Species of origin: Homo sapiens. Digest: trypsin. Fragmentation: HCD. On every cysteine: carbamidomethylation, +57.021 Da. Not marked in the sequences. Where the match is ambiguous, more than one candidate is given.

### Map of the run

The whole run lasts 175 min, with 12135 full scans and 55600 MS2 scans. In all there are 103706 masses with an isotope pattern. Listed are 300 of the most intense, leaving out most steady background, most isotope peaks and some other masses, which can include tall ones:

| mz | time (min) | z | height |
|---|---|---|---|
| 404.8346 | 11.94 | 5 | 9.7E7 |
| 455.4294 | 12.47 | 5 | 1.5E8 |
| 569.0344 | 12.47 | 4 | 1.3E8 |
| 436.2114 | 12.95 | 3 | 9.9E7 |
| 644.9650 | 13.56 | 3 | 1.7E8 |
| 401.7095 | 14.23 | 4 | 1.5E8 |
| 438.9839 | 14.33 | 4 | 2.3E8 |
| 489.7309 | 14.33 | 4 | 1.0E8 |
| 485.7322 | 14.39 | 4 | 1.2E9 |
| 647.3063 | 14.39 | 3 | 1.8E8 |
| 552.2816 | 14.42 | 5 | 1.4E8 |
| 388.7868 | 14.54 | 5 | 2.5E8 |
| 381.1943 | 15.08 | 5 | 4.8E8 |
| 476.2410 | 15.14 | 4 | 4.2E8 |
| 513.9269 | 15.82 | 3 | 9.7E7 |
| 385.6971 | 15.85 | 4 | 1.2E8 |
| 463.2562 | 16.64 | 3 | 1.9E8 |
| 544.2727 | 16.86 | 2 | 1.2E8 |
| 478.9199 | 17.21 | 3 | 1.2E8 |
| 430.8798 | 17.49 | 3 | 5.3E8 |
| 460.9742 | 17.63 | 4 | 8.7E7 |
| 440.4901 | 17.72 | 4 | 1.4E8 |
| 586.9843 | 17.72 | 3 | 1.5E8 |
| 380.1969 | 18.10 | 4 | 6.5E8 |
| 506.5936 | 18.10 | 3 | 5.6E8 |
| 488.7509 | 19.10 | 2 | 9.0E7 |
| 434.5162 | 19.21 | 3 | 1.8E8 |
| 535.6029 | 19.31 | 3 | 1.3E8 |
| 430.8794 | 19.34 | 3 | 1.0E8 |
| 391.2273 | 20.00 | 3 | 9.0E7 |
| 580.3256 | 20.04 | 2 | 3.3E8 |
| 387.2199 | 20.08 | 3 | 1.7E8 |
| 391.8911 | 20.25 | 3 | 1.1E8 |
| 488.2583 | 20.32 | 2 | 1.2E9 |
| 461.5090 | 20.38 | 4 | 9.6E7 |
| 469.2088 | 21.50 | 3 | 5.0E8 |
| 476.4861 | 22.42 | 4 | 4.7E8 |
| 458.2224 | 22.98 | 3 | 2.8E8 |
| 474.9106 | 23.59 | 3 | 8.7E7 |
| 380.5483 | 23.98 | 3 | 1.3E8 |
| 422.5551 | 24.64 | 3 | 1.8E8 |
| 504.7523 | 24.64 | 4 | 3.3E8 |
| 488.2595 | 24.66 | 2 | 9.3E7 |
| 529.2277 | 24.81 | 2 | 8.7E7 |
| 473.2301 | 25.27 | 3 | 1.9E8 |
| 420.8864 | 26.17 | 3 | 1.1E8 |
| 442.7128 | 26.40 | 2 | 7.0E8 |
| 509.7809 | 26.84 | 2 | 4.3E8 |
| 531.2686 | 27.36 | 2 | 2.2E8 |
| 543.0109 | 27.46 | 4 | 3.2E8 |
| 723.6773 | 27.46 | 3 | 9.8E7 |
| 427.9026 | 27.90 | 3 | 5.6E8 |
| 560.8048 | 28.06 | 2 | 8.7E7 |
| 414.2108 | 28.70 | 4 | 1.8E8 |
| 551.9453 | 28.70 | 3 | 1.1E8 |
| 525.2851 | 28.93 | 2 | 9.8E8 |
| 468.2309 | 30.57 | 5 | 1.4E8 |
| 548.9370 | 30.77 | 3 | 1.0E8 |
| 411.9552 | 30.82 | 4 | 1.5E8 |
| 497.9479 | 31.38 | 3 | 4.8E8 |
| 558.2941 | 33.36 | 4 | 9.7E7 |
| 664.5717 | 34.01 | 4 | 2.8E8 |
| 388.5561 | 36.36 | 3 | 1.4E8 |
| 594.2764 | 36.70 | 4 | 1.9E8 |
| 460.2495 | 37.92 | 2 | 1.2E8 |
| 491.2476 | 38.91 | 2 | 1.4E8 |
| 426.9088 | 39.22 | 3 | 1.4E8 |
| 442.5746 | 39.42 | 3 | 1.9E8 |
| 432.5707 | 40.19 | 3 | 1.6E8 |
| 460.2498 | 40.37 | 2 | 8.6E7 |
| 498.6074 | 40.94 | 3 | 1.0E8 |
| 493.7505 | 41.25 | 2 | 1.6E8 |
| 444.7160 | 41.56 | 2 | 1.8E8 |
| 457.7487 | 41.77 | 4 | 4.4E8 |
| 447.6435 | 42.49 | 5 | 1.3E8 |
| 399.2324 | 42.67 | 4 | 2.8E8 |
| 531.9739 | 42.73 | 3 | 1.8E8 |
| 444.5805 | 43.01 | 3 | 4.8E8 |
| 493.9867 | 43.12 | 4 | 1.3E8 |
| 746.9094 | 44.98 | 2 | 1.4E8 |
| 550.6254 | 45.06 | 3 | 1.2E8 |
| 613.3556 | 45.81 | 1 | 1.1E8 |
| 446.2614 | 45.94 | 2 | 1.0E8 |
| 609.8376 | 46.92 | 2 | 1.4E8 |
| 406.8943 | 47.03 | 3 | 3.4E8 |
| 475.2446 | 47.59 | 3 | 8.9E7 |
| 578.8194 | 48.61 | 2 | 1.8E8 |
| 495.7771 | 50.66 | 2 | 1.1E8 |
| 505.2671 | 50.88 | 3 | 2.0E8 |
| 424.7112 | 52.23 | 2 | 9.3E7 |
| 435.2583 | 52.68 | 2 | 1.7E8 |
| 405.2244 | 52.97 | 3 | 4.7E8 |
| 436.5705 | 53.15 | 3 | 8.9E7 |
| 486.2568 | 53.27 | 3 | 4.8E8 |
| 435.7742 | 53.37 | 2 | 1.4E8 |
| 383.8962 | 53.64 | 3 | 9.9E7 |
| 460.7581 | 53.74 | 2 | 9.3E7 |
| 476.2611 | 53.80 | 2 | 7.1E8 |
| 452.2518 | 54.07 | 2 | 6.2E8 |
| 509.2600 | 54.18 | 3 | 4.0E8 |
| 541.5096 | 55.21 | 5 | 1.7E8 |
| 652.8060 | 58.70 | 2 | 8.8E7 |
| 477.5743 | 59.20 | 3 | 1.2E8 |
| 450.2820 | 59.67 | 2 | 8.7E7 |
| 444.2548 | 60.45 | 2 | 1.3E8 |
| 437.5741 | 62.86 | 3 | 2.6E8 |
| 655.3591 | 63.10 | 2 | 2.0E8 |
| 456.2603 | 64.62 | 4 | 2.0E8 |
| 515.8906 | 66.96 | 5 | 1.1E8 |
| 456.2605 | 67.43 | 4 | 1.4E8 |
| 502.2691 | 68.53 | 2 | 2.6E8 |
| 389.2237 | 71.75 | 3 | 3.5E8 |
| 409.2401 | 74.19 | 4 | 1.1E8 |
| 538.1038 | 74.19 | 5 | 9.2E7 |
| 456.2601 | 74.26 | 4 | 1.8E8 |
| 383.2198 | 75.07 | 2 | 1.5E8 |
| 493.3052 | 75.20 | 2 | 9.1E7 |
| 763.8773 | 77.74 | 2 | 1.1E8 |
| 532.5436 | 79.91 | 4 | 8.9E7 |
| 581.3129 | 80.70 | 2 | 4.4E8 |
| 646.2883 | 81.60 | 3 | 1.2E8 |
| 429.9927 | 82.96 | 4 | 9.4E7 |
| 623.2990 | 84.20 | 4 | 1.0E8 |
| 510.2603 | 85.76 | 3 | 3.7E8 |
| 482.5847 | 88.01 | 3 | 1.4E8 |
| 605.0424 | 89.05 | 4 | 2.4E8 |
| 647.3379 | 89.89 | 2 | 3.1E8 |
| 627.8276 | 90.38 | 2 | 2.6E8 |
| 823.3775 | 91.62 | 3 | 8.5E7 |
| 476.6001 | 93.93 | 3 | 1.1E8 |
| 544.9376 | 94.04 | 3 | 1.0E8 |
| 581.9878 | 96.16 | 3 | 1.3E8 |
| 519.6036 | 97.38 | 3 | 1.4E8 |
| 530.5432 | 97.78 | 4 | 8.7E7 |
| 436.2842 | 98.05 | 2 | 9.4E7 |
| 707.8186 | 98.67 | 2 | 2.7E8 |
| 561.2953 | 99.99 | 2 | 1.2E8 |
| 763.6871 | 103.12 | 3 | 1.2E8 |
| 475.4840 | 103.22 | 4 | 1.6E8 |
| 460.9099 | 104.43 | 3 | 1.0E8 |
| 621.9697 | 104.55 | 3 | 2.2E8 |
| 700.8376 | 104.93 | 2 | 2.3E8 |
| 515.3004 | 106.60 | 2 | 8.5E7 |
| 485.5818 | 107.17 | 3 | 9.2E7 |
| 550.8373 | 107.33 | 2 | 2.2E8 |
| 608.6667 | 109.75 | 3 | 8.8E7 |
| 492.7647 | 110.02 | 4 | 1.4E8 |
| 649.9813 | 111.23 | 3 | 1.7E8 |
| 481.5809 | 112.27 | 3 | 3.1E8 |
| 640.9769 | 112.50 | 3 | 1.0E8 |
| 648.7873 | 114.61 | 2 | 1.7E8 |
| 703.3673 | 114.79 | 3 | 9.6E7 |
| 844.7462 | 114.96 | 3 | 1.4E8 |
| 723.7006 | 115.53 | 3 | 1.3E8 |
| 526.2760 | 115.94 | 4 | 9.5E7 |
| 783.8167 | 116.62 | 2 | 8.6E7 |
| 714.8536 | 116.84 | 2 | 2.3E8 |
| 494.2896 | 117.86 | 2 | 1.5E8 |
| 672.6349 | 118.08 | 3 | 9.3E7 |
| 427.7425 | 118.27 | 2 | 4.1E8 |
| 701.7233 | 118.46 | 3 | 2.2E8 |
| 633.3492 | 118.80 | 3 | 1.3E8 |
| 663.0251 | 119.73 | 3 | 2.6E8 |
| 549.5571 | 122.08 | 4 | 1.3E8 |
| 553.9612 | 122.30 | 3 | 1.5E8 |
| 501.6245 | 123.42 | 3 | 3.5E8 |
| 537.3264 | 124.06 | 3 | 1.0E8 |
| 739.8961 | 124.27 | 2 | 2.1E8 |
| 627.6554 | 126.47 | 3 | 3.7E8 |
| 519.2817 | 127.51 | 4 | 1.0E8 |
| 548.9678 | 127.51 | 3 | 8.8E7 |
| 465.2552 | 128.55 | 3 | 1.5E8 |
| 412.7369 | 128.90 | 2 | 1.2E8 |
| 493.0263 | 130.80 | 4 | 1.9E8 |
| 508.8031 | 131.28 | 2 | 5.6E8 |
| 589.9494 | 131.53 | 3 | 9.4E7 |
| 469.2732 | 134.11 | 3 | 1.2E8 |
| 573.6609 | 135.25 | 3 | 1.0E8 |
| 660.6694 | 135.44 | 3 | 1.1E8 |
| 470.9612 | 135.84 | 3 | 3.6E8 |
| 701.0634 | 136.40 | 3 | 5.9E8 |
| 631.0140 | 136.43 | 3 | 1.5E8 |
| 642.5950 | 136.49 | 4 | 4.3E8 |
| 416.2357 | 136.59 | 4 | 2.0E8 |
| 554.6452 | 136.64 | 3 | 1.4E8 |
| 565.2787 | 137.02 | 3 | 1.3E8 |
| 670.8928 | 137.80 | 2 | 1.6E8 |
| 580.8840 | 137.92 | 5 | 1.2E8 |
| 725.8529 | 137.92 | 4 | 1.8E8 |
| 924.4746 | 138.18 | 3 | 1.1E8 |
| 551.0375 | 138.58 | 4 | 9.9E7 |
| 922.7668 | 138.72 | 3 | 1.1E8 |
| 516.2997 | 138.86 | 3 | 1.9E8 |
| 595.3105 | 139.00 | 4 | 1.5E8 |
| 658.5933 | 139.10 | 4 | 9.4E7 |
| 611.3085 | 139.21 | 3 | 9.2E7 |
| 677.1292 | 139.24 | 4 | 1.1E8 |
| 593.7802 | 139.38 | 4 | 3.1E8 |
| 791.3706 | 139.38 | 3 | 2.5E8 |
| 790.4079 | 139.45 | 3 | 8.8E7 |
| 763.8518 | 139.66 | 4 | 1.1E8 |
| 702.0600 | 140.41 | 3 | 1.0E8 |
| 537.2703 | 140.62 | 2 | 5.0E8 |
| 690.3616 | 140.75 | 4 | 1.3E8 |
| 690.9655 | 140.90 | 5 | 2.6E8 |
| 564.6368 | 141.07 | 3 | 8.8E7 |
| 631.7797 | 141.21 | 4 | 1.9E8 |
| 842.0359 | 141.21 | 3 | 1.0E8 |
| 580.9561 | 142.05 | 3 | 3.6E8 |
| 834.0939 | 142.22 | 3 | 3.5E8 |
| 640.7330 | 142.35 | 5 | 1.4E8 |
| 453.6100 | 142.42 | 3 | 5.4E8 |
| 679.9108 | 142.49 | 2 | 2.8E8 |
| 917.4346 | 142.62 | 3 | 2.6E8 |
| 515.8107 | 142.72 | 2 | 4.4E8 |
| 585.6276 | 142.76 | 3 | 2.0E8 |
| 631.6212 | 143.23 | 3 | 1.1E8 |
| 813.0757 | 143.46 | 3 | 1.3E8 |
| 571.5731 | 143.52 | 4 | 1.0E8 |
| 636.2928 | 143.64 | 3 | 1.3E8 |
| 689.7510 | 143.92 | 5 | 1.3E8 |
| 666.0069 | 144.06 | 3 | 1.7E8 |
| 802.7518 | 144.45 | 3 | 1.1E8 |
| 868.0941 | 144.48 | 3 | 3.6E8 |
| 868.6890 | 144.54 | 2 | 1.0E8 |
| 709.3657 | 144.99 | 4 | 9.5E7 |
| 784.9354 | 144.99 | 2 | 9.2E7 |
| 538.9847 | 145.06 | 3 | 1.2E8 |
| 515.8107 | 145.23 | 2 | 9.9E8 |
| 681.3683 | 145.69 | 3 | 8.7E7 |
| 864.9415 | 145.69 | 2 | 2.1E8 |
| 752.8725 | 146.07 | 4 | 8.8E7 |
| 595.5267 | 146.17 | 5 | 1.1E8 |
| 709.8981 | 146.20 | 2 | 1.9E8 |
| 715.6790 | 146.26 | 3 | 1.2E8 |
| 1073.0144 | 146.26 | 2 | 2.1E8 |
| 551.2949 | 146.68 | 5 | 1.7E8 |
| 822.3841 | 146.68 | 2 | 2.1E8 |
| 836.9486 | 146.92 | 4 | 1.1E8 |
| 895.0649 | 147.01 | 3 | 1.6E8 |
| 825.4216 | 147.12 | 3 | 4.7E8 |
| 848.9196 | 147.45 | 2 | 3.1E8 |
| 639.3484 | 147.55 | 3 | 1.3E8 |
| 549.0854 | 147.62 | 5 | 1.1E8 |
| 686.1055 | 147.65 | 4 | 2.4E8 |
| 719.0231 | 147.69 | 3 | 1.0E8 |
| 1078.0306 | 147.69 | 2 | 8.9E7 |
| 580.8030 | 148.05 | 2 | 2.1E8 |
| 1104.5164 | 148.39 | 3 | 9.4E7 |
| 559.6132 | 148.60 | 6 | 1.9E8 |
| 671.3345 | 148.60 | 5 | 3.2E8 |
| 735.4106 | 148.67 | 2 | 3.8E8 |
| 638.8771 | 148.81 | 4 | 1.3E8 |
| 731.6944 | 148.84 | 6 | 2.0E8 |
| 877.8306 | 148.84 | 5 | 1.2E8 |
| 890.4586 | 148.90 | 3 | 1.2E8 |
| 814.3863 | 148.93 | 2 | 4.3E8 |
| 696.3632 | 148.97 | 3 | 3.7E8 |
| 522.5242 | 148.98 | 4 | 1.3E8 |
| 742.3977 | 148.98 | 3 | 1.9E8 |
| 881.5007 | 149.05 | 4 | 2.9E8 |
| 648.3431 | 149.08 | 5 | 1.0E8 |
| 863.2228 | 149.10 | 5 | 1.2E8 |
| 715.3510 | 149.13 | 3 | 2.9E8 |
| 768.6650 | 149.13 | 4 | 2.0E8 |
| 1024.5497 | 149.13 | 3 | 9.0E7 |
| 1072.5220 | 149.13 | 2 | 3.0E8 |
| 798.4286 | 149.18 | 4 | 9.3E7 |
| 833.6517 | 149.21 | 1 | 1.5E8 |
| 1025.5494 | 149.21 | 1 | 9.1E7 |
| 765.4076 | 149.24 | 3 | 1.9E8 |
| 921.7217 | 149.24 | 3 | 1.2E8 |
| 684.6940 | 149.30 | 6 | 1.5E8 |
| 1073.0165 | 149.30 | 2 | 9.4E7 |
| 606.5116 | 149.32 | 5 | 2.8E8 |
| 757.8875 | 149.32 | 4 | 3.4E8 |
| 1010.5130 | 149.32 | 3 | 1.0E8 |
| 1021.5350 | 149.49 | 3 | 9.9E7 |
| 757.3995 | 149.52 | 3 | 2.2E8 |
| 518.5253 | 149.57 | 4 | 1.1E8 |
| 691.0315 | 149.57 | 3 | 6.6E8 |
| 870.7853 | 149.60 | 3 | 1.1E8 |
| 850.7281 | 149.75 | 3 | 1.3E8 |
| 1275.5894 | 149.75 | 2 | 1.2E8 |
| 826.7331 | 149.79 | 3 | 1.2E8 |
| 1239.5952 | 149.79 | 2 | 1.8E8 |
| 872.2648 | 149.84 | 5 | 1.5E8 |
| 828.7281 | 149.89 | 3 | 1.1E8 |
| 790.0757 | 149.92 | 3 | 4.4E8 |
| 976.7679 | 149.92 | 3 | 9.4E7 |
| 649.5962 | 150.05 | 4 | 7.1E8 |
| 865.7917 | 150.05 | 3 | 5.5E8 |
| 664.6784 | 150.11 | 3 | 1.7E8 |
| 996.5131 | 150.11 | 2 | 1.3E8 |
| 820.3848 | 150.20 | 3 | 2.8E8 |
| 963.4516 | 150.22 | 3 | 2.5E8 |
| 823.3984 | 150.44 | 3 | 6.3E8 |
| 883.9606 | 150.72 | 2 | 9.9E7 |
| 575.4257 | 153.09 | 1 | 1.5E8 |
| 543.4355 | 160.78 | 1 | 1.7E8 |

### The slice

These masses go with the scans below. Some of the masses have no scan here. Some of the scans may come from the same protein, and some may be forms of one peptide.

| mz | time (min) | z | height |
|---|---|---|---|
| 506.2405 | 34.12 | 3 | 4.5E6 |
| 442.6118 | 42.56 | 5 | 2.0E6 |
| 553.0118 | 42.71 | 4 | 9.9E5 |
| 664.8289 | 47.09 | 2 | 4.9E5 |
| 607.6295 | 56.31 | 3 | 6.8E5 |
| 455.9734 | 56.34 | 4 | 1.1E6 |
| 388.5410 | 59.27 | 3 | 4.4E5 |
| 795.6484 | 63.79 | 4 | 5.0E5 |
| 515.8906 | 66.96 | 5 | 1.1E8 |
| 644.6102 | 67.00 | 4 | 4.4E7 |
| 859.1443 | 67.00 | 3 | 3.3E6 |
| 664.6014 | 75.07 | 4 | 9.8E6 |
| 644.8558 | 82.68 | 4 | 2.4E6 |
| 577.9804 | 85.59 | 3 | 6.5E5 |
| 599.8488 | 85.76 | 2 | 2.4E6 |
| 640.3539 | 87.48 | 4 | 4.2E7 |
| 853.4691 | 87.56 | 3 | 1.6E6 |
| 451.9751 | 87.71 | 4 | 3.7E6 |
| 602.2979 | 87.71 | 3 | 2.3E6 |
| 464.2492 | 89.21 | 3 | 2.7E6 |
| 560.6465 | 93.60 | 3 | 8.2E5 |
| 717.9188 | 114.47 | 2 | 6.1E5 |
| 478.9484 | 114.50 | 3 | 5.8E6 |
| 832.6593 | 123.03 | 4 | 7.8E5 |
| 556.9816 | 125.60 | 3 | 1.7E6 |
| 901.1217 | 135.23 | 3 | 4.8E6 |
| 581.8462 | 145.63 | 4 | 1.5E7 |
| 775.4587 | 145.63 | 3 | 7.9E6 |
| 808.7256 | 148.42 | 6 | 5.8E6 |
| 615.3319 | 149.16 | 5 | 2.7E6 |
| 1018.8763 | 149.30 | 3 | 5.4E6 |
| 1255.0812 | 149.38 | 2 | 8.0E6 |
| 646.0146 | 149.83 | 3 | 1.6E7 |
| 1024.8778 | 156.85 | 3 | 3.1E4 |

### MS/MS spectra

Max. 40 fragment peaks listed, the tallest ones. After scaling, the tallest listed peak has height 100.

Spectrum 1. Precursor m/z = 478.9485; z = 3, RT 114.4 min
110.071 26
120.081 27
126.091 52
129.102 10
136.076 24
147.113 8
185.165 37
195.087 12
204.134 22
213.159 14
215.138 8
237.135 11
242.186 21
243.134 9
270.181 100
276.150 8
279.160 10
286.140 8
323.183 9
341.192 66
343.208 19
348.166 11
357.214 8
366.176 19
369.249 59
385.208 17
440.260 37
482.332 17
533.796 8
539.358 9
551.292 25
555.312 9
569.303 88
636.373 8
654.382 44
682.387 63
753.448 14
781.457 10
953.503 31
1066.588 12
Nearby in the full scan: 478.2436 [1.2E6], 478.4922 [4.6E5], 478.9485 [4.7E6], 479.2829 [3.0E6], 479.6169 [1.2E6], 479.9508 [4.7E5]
Match: [Acetyl]-VKVLGDVIEVHGK - 0.85
Identified fragments:
147.113  y1
204.134  y2
341.192  y3
440.260  y4
569.303  y5
682.387  y6
781.457  y7
953.503  y9
1066.588  y10
533.796  y10++
270.181  b2
369.249  b3
482.332  b4
539.358  b5
654.382  b6
753.448  b7
129.102  y1-H2O
323.183  y3-H2O
551.292  y5-H2O
276.150  y5-H2O++
636.373  b6-H2O
242.186  a2
185.165  internal VL-CO
195.087  internal HG
213.159  internal VL
215.138  internal IE-CO
237.135  internal VH
243.134  internal IE
286.140  internal LGD
348.166  internal EVH-H2O
366.176  internal EVH
385.208  internal VLGD
110.071  Imm-H

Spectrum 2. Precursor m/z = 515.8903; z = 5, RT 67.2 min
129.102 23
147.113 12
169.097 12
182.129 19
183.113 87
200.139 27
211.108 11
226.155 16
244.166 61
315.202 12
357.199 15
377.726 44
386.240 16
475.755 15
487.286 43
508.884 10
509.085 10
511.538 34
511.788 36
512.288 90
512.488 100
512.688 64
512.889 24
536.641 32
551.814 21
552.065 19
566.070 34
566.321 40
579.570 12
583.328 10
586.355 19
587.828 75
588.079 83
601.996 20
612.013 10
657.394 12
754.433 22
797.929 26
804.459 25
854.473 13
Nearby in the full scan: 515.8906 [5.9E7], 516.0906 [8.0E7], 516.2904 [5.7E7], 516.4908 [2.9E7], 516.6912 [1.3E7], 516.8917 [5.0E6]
Match: QVSGPERTIPITREEKPAVTAAPK - 0.90
Identified fragments:
147.113  y1
244.166  y2
315.202  y3
386.240  y4
487.286  y5
586.355  y6
657.394  y7
377.726  y8++
804.459  y15++
536.641  y15+++
129.102  y1-H2O
226.155  y2-H2O
211.108  b2-NH3
475.755  b9-H2O++
200.139  a2
512.288  precursor-H2O^5
512.488  precursor-NH3^5
169.097  internal PA
512.688  precursor-NH3^5 iso1
512.889  precursor-NH3^5 iso2

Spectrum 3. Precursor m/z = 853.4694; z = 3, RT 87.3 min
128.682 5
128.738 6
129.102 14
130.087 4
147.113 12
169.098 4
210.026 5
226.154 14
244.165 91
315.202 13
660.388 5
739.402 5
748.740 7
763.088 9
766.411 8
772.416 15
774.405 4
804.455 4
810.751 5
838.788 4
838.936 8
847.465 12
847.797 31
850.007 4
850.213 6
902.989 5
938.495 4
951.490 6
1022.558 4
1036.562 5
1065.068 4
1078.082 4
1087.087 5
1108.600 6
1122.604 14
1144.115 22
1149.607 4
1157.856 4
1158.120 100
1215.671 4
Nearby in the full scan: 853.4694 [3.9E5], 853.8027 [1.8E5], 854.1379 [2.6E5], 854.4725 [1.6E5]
Relative to scan 2, this peptide measures about 17.03 Da lighter. Recurring here: scan 2's y1, y2, y3 and y15++.
Match: [Gln->pyro-Glu]-QVSGPERTIPITREEKPAVTAAPK - 0.90
Identified fragments:
147.113  y1
244.165  y2
315.202  y3
804.455  y15++
951.490  b9
774.405  b14++
838.936  b15++
902.989  b16++
1036.562  b19++
1087.087  b20++
1122.604  b21++
1158.120  b22++
129.102  y1-H2O
130.087  y1-NH3
226.154  y2-H2O
1215.671  y23-NH3++
1078.082  b20-H2O++
1149.607  b22-NH3++
847.465  precursor-H2O+++
847.797  precursor-NH3+++
169.098  internal PA

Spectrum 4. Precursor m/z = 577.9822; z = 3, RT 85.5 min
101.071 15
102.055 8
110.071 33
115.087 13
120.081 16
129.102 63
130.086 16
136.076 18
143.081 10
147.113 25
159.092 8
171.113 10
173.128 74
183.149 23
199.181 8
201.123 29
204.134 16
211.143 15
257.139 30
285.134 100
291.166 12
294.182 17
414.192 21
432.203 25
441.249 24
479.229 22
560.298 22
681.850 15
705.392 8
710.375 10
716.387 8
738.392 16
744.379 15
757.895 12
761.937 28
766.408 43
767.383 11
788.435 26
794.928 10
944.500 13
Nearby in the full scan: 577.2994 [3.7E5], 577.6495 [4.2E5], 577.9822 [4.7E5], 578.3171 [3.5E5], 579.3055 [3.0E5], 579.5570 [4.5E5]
Match: TVIVRCSQPLVGMSGK - 0.90
Identified fragments:
147.113  y1
204.134  y2
291.166  y3
479.229  y5
788.435  y8
766.408  y14++
201.123  b2
944.500  b8
129.102  y1-H2O
130.086  y1-NH3
757.895  y14-NH3++
173.128  a2
101.071  Imm-Q

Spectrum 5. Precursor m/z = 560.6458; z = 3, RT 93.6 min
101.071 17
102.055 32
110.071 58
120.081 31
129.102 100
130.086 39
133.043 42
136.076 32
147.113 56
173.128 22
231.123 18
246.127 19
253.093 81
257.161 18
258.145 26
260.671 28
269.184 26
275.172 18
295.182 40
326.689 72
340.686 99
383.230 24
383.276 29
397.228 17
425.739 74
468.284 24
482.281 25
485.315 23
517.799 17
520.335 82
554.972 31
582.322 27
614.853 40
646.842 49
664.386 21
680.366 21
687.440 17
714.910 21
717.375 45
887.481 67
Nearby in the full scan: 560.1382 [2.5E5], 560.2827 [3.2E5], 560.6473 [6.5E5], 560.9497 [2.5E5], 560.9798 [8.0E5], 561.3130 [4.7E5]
Match: RILHCLGLAEEIQK - 0.99
Identified fragments:
147.113  y1
275.172  y2
717.375  y6
887.481  y8
383.276  b3
520.335  b4
260.671  b4++
680.366  b5
340.686  b5++
397.228  b6++
425.739  b7++
482.281  b8++
517.799  b9++
582.322  b10++
646.842  b11++
129.102  y1-H2O
130.086  y1-NH3
257.161  y2-H2O
258.145  y2-NH3
554.972  precursor-NH3+++
101.071  Imm-Q
102.055  Imm-E
110.071  Imm-H
133.043  Imm-C(cam)

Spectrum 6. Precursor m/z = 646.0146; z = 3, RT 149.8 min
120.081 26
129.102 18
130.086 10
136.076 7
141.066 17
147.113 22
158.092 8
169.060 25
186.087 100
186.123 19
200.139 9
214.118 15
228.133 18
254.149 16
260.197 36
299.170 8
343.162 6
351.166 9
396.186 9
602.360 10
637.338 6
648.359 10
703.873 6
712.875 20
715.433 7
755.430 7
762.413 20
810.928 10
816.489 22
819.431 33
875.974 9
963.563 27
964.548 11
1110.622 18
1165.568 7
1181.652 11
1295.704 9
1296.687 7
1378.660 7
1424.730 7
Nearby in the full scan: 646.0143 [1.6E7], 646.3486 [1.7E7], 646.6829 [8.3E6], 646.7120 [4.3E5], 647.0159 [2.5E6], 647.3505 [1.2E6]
Match: ANINVENAFFTLARDIK - 0.99
Identified fragments:
147.113  y1
260.197  y2
602.360  y5
715.433  y6
816.489  y7
963.563  y8
1110.622  y9
1181.652  y10
1295.704  y11
648.359  y11++
1424.730  y12
712.875  y12++
762.413  y13++
819.431  y14++
875.974  y15++
186.087  b2
299.170  b3
129.102  y1-H2O
130.086  y1-NH3
703.873  y12-H2O++
810.928  y14-NH3++
169.060  b2-NH3
396.186  b4-NH3
158.092  a2
186.123  internal NV-CO
200.139  internal NI-CO
214.118  internal NV
228.133  internal NI
343.162  internal NVE
120.081  Imm-F

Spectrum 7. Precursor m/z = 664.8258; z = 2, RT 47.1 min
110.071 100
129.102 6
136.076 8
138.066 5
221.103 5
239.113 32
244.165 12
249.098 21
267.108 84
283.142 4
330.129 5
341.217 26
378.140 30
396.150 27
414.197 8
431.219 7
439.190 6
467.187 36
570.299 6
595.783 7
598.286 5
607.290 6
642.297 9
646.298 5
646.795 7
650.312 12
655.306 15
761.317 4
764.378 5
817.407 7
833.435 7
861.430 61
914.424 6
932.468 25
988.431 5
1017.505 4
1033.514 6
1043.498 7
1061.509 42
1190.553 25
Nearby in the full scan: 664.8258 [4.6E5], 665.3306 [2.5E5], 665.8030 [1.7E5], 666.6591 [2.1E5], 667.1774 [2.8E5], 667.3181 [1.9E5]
Match: [Acetyl]-MDTQKDVQPPK - 0.90
Identified fragments:
244.165  y2
341.217  y3
646.298  b5
761.317  b6
988.431  b8
129.102  y1-H2O

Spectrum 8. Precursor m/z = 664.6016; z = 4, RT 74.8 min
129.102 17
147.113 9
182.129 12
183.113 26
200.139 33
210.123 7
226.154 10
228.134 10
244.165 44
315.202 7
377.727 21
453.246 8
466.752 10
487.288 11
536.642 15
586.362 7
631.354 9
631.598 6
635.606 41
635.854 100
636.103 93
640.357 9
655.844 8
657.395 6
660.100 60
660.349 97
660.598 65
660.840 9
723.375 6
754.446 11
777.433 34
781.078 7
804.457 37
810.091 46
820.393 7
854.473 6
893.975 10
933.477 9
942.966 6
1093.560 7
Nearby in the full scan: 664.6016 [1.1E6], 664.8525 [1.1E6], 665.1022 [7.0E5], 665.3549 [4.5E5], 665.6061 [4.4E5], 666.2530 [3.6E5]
Relative to scan 2, the neutral mass is about 79.96 Da heavier. Recurring here: that scan's y2, y3, y5, y6, y7, y8++, y15++ and y15+++.
Match: QVS[Phospho]GPERTIPITREEKPAVTAAPK - 0.60; QVSGPERT[Phospho]IPITREEKPAVTAAPK - 0.25
The doubt is over which residue is modified.
Identified fragments for the leading candidate:
147.113  y1
244.165  y2
315.202  y3
487.288  y5
586.362  y6
657.395  y7
754.446  y8
377.727  y8++
804.457  y15++
536.642  y15+++
810.091  y22+++
228.134  b2
129.102  y1-H2O
226.154  y2-H2O
210.123  b2-H2O
631.354  b12-H3PO4++
942.966  b16-NH3++
200.139  a2
660.100  precursor-H2O++++
660.349  precursor-NH3++++
660.598  precursor-NH3++++ iso1

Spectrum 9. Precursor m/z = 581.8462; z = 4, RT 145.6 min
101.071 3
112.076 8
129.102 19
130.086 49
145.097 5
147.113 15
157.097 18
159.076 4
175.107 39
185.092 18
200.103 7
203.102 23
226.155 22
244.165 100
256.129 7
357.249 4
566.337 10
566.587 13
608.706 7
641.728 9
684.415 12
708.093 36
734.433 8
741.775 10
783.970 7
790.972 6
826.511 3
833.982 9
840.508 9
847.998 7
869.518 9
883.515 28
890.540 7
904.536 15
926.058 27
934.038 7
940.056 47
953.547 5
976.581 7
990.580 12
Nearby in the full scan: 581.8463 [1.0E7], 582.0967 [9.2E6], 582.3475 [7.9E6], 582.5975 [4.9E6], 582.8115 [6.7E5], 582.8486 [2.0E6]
Match: TTAQVLIRFPMQRNLVVIPK - 0.90
Identified fragments:
147.113  y1
244.165  y2
357.249  y3
608.706  y15+++
641.728  y16+++
684.415  y17+++
708.093  y18+++
741.775  y19+++
203.102  b2
129.102  y1-H2O
130.086  y1-NH3
226.155  y2-H2O
185.092  b2-H2O
256.129  b3-H2O
175.107  a2
200.103  internal AQ
101.071  Imm-Q

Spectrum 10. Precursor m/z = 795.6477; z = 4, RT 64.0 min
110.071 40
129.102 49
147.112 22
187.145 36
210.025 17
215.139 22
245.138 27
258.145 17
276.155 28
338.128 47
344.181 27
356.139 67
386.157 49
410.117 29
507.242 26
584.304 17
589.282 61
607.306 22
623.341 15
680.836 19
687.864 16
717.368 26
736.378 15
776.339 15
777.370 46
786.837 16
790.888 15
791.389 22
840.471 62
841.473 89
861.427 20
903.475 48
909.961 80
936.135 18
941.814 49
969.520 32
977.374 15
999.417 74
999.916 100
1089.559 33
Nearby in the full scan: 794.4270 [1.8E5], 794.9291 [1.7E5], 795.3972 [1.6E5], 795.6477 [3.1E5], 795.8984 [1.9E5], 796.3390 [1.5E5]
Match: MSHPPNIPKEQTPAGTSNTTSVSVKPSEEK as its M+1 isotope - 0.90
Identified fragments:
147.112  y1
276.155  y2
589.282  y5
903.475  y8
861.427  y17++
909.961  y18++
941.814  y27+++
356.139  b3
777.370  b7
680.836  b12++
129.102  y1-H2O
258.145  y2-H2O
338.128  b3-H2O
790.888  precursor-H2O++++
584.304  internal PKEQT
110.071  Imm-H

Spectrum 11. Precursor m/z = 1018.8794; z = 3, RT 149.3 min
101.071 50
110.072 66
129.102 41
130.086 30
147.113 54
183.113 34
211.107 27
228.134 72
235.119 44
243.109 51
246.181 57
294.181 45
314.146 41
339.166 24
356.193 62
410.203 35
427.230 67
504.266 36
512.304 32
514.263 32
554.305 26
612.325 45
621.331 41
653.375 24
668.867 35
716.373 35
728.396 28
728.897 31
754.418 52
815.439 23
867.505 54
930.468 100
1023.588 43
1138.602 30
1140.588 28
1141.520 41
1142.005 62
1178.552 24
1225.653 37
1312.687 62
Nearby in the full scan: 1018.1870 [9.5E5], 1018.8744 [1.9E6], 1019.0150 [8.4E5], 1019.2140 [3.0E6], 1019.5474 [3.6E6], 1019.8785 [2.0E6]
Match: YRIPADVDPLTITSSLSSDGVLTVN[Ammonia-loss]GPRK - 0.70
Identified fragments:
147.113  y1
554.305  y5
653.375  y6
754.418  y7
867.505  y8
1023.588  y10
512.304  y10++
1225.653  y12
1312.687  y13
716.373  b6
815.439  b7
930.468  b8
514.263  b9++
621.331  b11++
728.396  b13++
129.102  y1-H2O
130.086  y1-NH3
612.325  b11-H2O++
668.867  b12-H2O++
728.897  b13++ iso1

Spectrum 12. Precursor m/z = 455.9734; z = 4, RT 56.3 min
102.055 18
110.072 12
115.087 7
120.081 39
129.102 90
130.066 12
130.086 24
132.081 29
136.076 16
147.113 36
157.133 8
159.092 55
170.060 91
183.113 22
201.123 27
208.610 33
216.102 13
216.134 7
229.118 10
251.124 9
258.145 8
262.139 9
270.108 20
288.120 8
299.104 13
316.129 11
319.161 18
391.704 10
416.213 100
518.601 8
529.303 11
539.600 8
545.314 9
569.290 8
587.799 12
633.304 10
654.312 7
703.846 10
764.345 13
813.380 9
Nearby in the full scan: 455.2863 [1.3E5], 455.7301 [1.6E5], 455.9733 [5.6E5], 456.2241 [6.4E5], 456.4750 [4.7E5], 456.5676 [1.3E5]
Match: WEVEEM[Oxidation]KESKLPGDK - 0.99
Identified fragments:
147.113  y1
262.139  y2
319.161  y3
416.213  y4
208.610  y4++
529.303  y5
703.846  y12++
316.129  b2
129.102  y1-H2O
130.086  y1-NH3
270.108  internal PGD
102.055  Imm-E
159.092  Imm-W

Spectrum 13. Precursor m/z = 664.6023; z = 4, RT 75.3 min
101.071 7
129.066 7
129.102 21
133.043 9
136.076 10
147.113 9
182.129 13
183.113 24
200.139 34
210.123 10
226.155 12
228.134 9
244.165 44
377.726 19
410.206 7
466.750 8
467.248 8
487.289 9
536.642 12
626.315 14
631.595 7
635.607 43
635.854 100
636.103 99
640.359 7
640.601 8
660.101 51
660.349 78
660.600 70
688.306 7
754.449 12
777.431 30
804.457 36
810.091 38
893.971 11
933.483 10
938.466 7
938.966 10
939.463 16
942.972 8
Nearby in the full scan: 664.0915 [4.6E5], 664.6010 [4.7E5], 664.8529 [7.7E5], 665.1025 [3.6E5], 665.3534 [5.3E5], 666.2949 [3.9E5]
Relative to scan 2, the neutral mass is about 79.96 Da heavier. The peaks in common include scan 2's y1, y2, y5, y8++, y15++ and y15+++.
Match: QVS[Phospho]GPERTIPITREEKPAVTAAPK - 0.60; QVSGPERT[Phospho]IPITREEKPAVTAAPK - 0.20
The doubt is over which residue is modified.
Identified fragments for the leading candidate:
147.113  y1
244.165  y2
487.289  y5
754.449  y8
377.726  y8++
804.457  y15++
536.642  y15+++
810.091  y22+++
228.134  b2
129.102  y1-H2O
226.155  y2-H2O
210.123  b2-H2O
942.972  b16-NH3++
101.071  a1
200.139  a2
660.101  precursor-H2O++++
660.349  precursor-NH3++++
660.600  precursor-NH3++++ iso1

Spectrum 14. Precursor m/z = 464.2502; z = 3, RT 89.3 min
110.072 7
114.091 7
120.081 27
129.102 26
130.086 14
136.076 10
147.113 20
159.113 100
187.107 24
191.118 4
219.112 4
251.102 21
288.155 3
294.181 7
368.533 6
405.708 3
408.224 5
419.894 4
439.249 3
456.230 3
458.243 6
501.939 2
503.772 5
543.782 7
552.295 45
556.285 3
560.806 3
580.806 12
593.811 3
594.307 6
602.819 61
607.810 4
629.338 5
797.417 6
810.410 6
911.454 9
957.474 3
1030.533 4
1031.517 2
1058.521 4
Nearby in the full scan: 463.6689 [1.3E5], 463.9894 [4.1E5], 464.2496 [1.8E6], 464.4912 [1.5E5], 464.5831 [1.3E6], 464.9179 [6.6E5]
Match: SVTPERIAENFK - 0.99
Identified fragments:
147.113  y1
294.181  y2
408.224  y3
439.249  y7++
503.772  y8++
552.295  y9++
368.533  y9+++
602.819  y10++
187.107  b2
288.155  b3
129.102  y1-H2O
130.086  y1-NH3
543.782  y9-NH3++
593.811  y10-H2O++
594.307  y10-NH3++
159.113  a2
458.243  precursor-H2O+++
120.081  Imm-F

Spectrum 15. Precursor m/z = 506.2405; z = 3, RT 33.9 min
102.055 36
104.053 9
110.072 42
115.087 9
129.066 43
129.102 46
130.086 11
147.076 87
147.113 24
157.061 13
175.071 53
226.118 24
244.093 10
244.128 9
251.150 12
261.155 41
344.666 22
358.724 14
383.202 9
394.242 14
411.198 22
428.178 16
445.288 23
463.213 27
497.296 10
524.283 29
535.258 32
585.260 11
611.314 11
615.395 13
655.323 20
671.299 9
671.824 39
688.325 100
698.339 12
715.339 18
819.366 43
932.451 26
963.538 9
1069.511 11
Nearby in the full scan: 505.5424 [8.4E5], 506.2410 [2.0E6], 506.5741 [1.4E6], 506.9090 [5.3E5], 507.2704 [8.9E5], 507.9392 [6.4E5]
Match: SSSSVHLMPQSN[Deamidated]NK - 0.95
Identified fragments:
147.113  y1
261.155  y2
463.213  y4
688.325  y6
344.666  y6++
819.366  y7
932.451  y8
1069.511  y9
535.258  y9++
671.824  y12++
715.339  y13++
175.071  b2
585.260  b6
129.102  y1-H2O
130.086  y1-NH3
244.128  y2-NH3
671.299  y6-NH3
157.061  b2-H2O
244.093  b3-H2O
147.076  a2
226.118  internal PQ
251.150  internal HL
411.198  internal SSVH
428.178  internal PQSN[Deamidated]
104.053  Imm-M
110.072  Imm-H

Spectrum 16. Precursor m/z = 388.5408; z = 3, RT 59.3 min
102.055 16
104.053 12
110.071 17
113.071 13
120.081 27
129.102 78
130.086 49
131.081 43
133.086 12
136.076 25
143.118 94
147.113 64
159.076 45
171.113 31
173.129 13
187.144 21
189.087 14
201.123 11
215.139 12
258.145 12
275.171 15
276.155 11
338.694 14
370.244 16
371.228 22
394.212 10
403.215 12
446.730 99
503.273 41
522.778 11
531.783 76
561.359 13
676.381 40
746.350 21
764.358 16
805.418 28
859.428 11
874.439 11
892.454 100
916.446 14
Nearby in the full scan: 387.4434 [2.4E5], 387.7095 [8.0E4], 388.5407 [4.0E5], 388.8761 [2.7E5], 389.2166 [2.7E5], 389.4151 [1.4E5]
Match: TGLSEMRLEK - 0.99
Identified fragments:
147.113  y1
276.155  y2
676.381  y5
338.694  y5++
805.418  y6
403.215  y6++
892.454  y7
446.730  y7++
503.273  y8++
531.783  y9++
159.076  b2
129.102  y1-H2O
130.086  y1-NH3
258.145  y2-H2O
371.228  y3-H2O
394.212  y6-H2O++
874.439  y7-H2O
522.778  y9-H2O++
131.081  a2
143.118  internal GL-CO
171.113  internal GL
173.129  internal LS-CO
201.123  internal LS
102.055  Imm-E
104.053  Imm-M

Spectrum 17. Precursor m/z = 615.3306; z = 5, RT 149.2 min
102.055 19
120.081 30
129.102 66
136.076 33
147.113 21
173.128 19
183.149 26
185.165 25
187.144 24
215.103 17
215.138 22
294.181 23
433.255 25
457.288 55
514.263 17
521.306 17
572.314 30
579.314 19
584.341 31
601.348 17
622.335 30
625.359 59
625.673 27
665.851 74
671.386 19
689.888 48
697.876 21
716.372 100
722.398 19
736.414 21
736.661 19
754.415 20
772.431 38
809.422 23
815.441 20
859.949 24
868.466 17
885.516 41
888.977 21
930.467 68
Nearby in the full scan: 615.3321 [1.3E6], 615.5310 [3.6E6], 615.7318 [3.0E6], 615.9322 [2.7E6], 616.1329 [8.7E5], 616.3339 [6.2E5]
Match: YRIPADVDPLTITSSLSSDGVLTVN[Deamidated]GPRK - 0.99
Identified fragments:
147.113  y1
457.288  y4
572.314  y5
671.386  y6
772.431  y7
885.516  y8
521.306  y10++
622.335  y12++
665.851  y13++
722.398  y14++
809.422  y16++
859.949  y17++
433.255  b3
601.348  b5
716.372  b6
815.441  b7
930.467  b8
514.263  b9++
129.102  y1-H2O
754.415  y7-H2O
187.144  internal LT-CO
215.103  internal DV
215.138  internal LT
136.076  Imm-Y

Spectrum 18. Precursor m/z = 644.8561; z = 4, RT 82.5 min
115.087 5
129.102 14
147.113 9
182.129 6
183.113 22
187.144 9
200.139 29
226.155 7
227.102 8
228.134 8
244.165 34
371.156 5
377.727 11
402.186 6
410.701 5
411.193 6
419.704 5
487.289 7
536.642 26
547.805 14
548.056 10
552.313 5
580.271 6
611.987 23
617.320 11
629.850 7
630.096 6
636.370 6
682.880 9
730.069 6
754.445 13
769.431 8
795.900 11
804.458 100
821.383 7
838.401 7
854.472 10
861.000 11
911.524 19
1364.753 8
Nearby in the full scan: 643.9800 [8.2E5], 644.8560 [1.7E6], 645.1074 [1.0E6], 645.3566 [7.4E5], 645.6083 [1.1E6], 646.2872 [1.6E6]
Match: QVSGPER[Deamidated]TIPITREEKPAVTAAPK - 0.40
Identified fragments:
147.113  y1
244.165  y2
487.289  y5
754.445  y8
377.727  y8++
804.458  y15++
536.642  y15+++
861.000  y16++
911.524  y17++
228.134  b2
129.102  y1-H2O
226.155  y2-H2O
580.271  b6-H2O
838.401  b8-H2O
419.704  b8-H2O++
200.139  a2
227.102  internal PE
371.156  internal SGPE

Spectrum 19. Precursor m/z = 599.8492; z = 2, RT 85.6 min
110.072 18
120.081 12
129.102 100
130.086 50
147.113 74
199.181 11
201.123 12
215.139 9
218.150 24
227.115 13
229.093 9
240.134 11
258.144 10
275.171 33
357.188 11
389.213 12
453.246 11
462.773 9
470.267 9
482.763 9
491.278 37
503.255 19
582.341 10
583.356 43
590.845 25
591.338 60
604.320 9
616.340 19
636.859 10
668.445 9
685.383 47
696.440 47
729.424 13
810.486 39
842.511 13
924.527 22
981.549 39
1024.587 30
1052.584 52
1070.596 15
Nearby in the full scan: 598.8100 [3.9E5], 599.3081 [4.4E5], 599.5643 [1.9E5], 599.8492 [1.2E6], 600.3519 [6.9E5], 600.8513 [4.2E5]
Match: [Acetyl]-ASRLLLNNGAK - 0.99
Identified fragments:
147.113  y1
218.150  y2
275.171  y3
389.213  y4
503.255  y5
616.340  y6
729.424  y7
842.511  y8
357.188  b3
470.267  b4
583.356  b5
696.440  b6
810.486  b7
924.527  b8
981.549  b9
491.278  b9++
1052.584  b10
129.102  y1-H2O
130.086  y1-NH3
201.123  y2-NH3
258.144  y3-NH3
453.246  b4-NH3
482.763  b9-NH3++
668.445  a6
1024.587  a10
590.845  precursor-H2O++
591.338  precursor-NH3++
229.093  internal NN

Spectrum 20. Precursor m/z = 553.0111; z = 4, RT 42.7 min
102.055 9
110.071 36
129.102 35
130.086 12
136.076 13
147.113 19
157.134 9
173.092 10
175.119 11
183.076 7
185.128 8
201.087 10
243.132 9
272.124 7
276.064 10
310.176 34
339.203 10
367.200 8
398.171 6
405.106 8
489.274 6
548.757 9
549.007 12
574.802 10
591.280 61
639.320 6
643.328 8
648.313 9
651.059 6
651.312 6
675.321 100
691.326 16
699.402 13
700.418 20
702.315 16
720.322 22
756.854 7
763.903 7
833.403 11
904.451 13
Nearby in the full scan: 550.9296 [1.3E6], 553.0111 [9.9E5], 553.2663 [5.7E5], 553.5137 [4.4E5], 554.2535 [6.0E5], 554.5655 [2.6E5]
Match: HEERQDEHGFISREFHR - 0.90
Identified fragments:
175.119  y1
574.802  y9++
643.328  y10++
648.313  y15+++
691.326  y16+++
398.171  b6++
756.854  y12-NH3++
548.757  precursor-NH3++++
102.055  Imm-E
110.071  Imm-H
549.007  precursor-NH3++++ iso1
Probably mixed in: EAALEPSMEK/2 at m/z 552.76, with y1 147.113, b2 201.087, b3 272.124, y5 591.280, y6 720.322, y7 833.403

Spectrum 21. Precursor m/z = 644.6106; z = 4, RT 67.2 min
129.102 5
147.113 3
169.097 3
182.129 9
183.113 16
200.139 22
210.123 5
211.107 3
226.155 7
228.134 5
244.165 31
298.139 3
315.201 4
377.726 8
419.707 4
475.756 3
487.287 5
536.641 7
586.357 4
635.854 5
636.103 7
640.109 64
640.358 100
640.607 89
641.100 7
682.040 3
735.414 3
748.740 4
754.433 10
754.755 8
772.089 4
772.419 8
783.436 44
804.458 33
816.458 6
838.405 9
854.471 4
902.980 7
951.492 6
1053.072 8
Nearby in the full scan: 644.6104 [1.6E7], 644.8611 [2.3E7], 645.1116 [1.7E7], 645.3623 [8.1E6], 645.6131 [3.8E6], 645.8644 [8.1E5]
The same neutral mass as scan 2, in a different charge state and at about the same time. Shared peaks include that scan's y1, y2, y3, y5, y6, y8++, y15++ and y15+++.
Match: QVSGPERTIPITREEKPAVTAAPK - 0.90
Identified fragments:
147.113  y1
244.165  y2
315.201  y3
487.287  y5
586.357  y6
377.726  y8++
804.458  y15++
536.641  y15+++
735.414  y20+++
783.436  y22+++
816.458  y23+++
228.134  b2
640.358  b12++
129.102  y1-H2O
226.155  y2-H2O
210.123  b2-H2O
211.107  b2-NH3
298.139  b3-NH3
838.405  b8-NH3
419.707  b8-NH3++
951.492  b9-NH3
475.756  b9-H2O++
902.980  b16-NH3++
200.139  a2
640.109  precursor-H2O++++
169.097  internal PA

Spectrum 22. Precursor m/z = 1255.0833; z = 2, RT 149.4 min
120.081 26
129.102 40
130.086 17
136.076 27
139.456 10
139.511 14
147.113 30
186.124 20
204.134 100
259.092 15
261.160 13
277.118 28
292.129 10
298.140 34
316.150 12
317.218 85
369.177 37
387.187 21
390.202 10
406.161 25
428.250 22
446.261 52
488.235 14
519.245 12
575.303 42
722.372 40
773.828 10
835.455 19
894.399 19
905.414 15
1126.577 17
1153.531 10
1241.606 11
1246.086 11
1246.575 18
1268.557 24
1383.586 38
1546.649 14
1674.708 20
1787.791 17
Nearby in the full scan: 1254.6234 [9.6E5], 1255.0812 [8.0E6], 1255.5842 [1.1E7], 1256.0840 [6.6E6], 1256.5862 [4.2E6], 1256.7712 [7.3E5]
Match: [Acetyl]-ATTATCTRFTDDYQLFEELGK - 0.99
Identified fragments:
147.113  y1
204.134  y2
317.218  y3
446.261  y4
575.303  y5
722.372  y6
835.455  y7
1126.577  y9
1241.606  y10
316.150  b3
387.187  b4
488.235  b5
905.414  b8
1153.531  b10
1268.557  b11
1383.586  b12
1546.649  b13
773.828  b13++
1674.708  b14
1787.791  b15
894.399  b15++
129.102  y1-H2O
130.086  y1-NH3
186.124  y2-H2O
428.250  y4-H2O
298.140  b3-H2O
369.177  b4-H2O
1246.086  precursor-H2O++
1246.575  precursor-NH3++
259.092  internal EE
261.160  internal LF
277.118  internal FE
292.129  internal YQ
390.202  internal LFE
406.161  internal FEE
519.245  internal LFEE
120.081  Imm-F
136.076  Imm-Y

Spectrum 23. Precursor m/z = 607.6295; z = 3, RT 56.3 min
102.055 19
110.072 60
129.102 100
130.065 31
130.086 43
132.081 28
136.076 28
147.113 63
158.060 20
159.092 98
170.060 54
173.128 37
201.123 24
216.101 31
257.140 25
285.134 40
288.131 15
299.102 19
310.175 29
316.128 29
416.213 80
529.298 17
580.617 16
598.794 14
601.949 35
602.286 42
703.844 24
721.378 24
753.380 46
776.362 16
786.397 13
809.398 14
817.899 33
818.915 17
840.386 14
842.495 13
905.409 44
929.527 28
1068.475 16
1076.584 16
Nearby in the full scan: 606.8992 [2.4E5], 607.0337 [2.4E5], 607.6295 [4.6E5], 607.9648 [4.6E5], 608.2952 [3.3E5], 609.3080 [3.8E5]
The same neutral mass as scan 12, in a different charge state and at about the same time. Recurring here: that scan's b2, y1, y4, y5 and y12++.
Match: WEVEEM[Oxidation]KESKLPGDK - 0.90
Identified fragments:
147.113  y1
416.213  y4
529.298  y5
703.844  y12++
753.380  y13++
817.899  y14++
316.128  b2
129.102  y1-H2O
130.086  y1-NH3
721.378  y13-CH4SO++
288.131  a2
601.949  precursor-NH3+++
102.055  Imm-E
159.092  Imm-W
602.286  precursor-NH3+++ iso1

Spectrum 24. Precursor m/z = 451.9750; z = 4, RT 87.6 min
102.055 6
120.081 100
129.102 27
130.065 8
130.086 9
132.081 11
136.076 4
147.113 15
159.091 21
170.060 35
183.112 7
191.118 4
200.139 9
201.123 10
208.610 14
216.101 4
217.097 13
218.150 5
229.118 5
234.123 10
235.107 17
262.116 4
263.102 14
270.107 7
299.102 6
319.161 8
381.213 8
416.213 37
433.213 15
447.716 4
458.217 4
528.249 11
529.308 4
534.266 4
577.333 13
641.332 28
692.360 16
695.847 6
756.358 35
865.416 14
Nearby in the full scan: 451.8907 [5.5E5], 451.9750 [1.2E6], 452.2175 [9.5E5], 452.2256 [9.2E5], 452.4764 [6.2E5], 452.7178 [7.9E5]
Relative to scan 12, this peptide measures about 15.99 Da lighter. Shared peaks include that scan's y1, y3, y4 and y4++. Shifted by that mass, divided by the ion's charge: scan 12's y12++ to 695.847.
Match: WEVEEMKESKLPGDK - 0.90
Identified fragments:
147.113  y1
319.161  y3
416.213  y4
208.610  y4++
695.847  y12++
129.102  y1-H2O
130.086  y1-NH3
447.716  precursor-NH3++++
270.107  internal PGD
102.055  Imm-E
159.091  Imm-W

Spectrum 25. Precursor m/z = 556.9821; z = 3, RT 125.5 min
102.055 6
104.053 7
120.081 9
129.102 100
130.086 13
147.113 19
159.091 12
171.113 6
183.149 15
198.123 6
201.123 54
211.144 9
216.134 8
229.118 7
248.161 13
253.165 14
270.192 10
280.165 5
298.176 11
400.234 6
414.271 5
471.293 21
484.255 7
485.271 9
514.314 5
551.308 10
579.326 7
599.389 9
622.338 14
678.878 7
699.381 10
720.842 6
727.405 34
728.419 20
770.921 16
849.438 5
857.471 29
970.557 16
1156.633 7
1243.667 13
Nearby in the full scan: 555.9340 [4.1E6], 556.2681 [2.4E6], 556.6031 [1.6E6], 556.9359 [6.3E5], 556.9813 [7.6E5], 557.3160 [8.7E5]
Match: KSPLSWIEEKGPGLK - 0.99
Identified fragments:
147.113  y1
414.271  y4
471.293  y5
599.389  y6
857.471  y8
970.557  y9
1156.633  y10
1243.667  y11
622.338  y11++
678.878  y12++
727.405  y13++
485.271  y13+++
770.921  y14++
216.134  b2
699.381  b6
129.102  y1-H2O
130.086  y1-NH3
198.123  b2-H2O
551.308  precursor-NH3+++
171.113  internal GL
183.149  internal PL-CO
201.123  internal LS
211.144  internal PL
280.165  internal SPL-H2O
298.176  internal SPL
484.255  internal PLSW
102.055  Imm-E
159.091  Imm-W

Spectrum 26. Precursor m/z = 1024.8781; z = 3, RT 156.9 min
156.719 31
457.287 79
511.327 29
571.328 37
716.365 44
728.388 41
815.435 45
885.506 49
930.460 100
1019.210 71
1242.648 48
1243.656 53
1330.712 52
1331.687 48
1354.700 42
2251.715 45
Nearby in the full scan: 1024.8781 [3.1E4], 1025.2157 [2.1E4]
Same neutral mass as scan 17, at another charge, but 8 min later. Shared peaks include scan 17's b6, b7, b8, y4 and y8.
Match: YRIPADVDPLTITSSLSSDGVLTVN[Deamidated]GPRK - 0.80
Identified fragments:
457.287  y4
885.506  y8
1243.656  y12
716.365  b6
815.435  b7
930.460  b8
728.388  b13++
1242.648  b24-NH3++
1019.210  precursor-NH3+++

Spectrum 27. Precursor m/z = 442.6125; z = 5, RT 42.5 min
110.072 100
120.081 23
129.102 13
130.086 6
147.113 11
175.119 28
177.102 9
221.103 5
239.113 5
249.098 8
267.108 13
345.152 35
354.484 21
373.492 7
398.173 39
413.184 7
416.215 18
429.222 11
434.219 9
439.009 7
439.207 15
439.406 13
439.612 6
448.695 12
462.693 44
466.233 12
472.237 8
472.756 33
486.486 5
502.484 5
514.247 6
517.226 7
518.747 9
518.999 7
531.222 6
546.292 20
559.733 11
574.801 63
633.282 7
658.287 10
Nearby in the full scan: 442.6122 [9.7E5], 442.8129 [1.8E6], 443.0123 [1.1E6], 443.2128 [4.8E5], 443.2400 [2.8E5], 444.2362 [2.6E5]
The same neutral mass as scan 20, in a different charge state and at about the same time. Recurring here: scan 20's b6++, y1 and y9++.
Match: HEERQDEHGFISREFHR - 0.99
Identified fragments:
175.119  y1
416.215  y6++
472.756  y7++
546.292  y8++
574.801  y9++
429.222  y10+++
472.237  y11+++
267.108  b2
398.173  b6++
462.693  b7++
531.222  b8++
354.484  b8+++
559.733  b9++
373.492  b9+++
249.098  b2-H2O
239.113  a2
439.009  precursor-H2O^5
439.207  precursor-NH3^5
110.072  Imm-H
120.081  Imm-F
439.406  precursor-NH3^5 iso1

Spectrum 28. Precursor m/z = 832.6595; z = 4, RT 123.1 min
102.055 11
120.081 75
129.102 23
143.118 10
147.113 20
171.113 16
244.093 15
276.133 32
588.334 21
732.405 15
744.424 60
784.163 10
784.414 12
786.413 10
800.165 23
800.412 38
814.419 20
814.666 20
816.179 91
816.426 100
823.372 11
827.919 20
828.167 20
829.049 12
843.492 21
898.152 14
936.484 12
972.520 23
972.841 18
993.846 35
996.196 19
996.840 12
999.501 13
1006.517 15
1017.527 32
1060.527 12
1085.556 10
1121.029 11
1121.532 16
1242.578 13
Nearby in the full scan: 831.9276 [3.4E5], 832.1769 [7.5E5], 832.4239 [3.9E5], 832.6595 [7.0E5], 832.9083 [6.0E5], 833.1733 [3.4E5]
Match: VAIDVGYRHIDCAHVYQNENEVGVAIQEK as its M+1 isotope - 0.85
Identified fragments:
147.113  y1
588.334  y5
744.424  y7
843.492  y8
171.113  b2
1121.029  b19++
1242.578  b21++
129.102  y1-H2O
143.118  a2
102.055  Imm-E
1121.532  b19++ iso1

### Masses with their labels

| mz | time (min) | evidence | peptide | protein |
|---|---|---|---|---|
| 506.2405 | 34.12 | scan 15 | SSSSVHLMPQSN[Deamidated]NK | CAMK2G |
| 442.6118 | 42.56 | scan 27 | HEERQDEHGFISREFHR | CRYAB |
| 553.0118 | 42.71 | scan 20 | HEERQDEHGFISREFHR | CRYAB |
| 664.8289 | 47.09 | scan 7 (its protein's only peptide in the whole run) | [Acetyl]-MDTQKDVQPPK | POLR2K (rests on one peptide) |
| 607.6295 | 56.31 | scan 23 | WEVEEM[Oxidation]KESKLPGDK | CANX |
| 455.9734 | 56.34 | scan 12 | WEVEEM[Oxidation]KESKLPGDK | CANX |
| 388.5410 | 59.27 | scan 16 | TGLSEMRLEK | CRYAB |
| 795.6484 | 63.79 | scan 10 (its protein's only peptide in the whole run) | MSHPPNIPKEQTPAGTSNTTSVSVKPSEEK as its M+1 isotope | GABRA5 (rests on one peptide) |
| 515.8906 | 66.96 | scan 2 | QVSGPERTIPITREEKPAVTAAPK | CRYAB |
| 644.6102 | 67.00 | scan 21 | QVSGPERTIPITREEKPAVTAAPK | CRYAB |
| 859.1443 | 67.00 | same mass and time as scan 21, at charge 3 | QVSGPERTIPITREEKPAVTAAPK | CRYAB |
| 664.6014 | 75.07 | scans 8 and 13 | QVS[Phospho]GPERTIPITREEKPAVTAAPK (uncertain) | CRYAB, if the peptide is right |
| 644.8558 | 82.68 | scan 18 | QVSGPER[Deamidated]TIPITREEKPAVTAAPK (only a guess) | CRYAB, if the peptide is right |
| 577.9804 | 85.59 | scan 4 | TVIVRCSQPLVGMSGK | MTM1 |
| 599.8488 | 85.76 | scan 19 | [Acetyl]-ASRLLLNNGAK | AKR1B1 |
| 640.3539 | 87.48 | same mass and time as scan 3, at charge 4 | [Gln->pyro-Glu]-QVSGPERTIPITREEKPAVTAAPK | CRYAB |
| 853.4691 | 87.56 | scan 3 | [Gln->pyro-Glu]-QVSGPERTIPITREEKPAVTAAPK | CRYAB |
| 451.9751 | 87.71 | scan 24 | WEVEEMKESKLPGDK | CANX |
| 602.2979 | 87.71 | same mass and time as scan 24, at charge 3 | WEVEEMKESKLPGDK | CANX |
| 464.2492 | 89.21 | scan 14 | SVTPERIAENFK | AKR1B1 |
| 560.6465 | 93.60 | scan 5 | RILHCLGLAEEIQK | BLVRA |
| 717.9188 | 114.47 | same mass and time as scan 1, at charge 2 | [Acetyl]-VKVLGDVIEVHGK | CRYAB |
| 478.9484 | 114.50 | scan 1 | [Acetyl]-VKVLGDVIEVHGK | CRYAB |
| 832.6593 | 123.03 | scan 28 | VAIDVGYRHIDCAHVYQNENEVGVAIQEK as its M+1 isotope | AKR1B1 |
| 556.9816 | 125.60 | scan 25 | KSPLSWIEEKGPGLK | BLVRA |
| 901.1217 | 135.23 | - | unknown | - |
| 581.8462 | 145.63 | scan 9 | TTAQVLIRFPMQRNLVVIPK | AKR1B1 |
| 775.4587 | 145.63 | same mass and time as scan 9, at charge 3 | TTAQVLIRFPMQRNLVVIPK | AKR1B1 |
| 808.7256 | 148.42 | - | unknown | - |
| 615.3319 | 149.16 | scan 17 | YRIPADVDPLTITSSLSSDGVLTVN[Deamidated]GPRK | CRYAB |
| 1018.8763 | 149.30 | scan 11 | YRIPADVDPLTITSSLSSDGVLTVN[Ammonia-loss]GPRK (uncertain) | CRYAB, if the peptide is right |
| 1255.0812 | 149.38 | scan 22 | [Acetyl]-ATTATCTRFTDDYQLFEELGK | CAMK2G |
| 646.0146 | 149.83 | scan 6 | ANINVENAFFTLARDIK | RAB8A |
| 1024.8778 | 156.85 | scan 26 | YRIPADVDPLTITSSLSSDGVLTVN[Deamidated]GPRK (uncertain) | CRYAB, if the peptide is right |

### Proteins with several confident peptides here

- Scans 1, 2, 3, 8, 16, 17, 20, 21 and 27: 5 peptides of Alpha-crystallin B chain (CRYAB, P02511). These scans cover residues 63-72, 91-120 and 122-174 of its 175 residues. Scans 11, 13, 18 and 26 may belong here too.
- Scans 5 and 25: 2 peptides of Biliverdin reductase A (BLVRA, P53004). These scans cover residues 210-224 and 277-290 of its 296 residues.
- Scans 9, 14, 19 and 28: 4 peptides of Aldo-keto reductase family 1 member B1 (AKR1B1, P15121). These scans cover residues 2-12, 34-62 and 244-275 of its 316 residues.
- Scans 15 and 22: 2 peptides of Calcium/calmodulin-dependent protein kinase type II subunit gamma (CAMK2G, Q13555). These scans cover residues 2-22 and 334-347 of its 558 residues.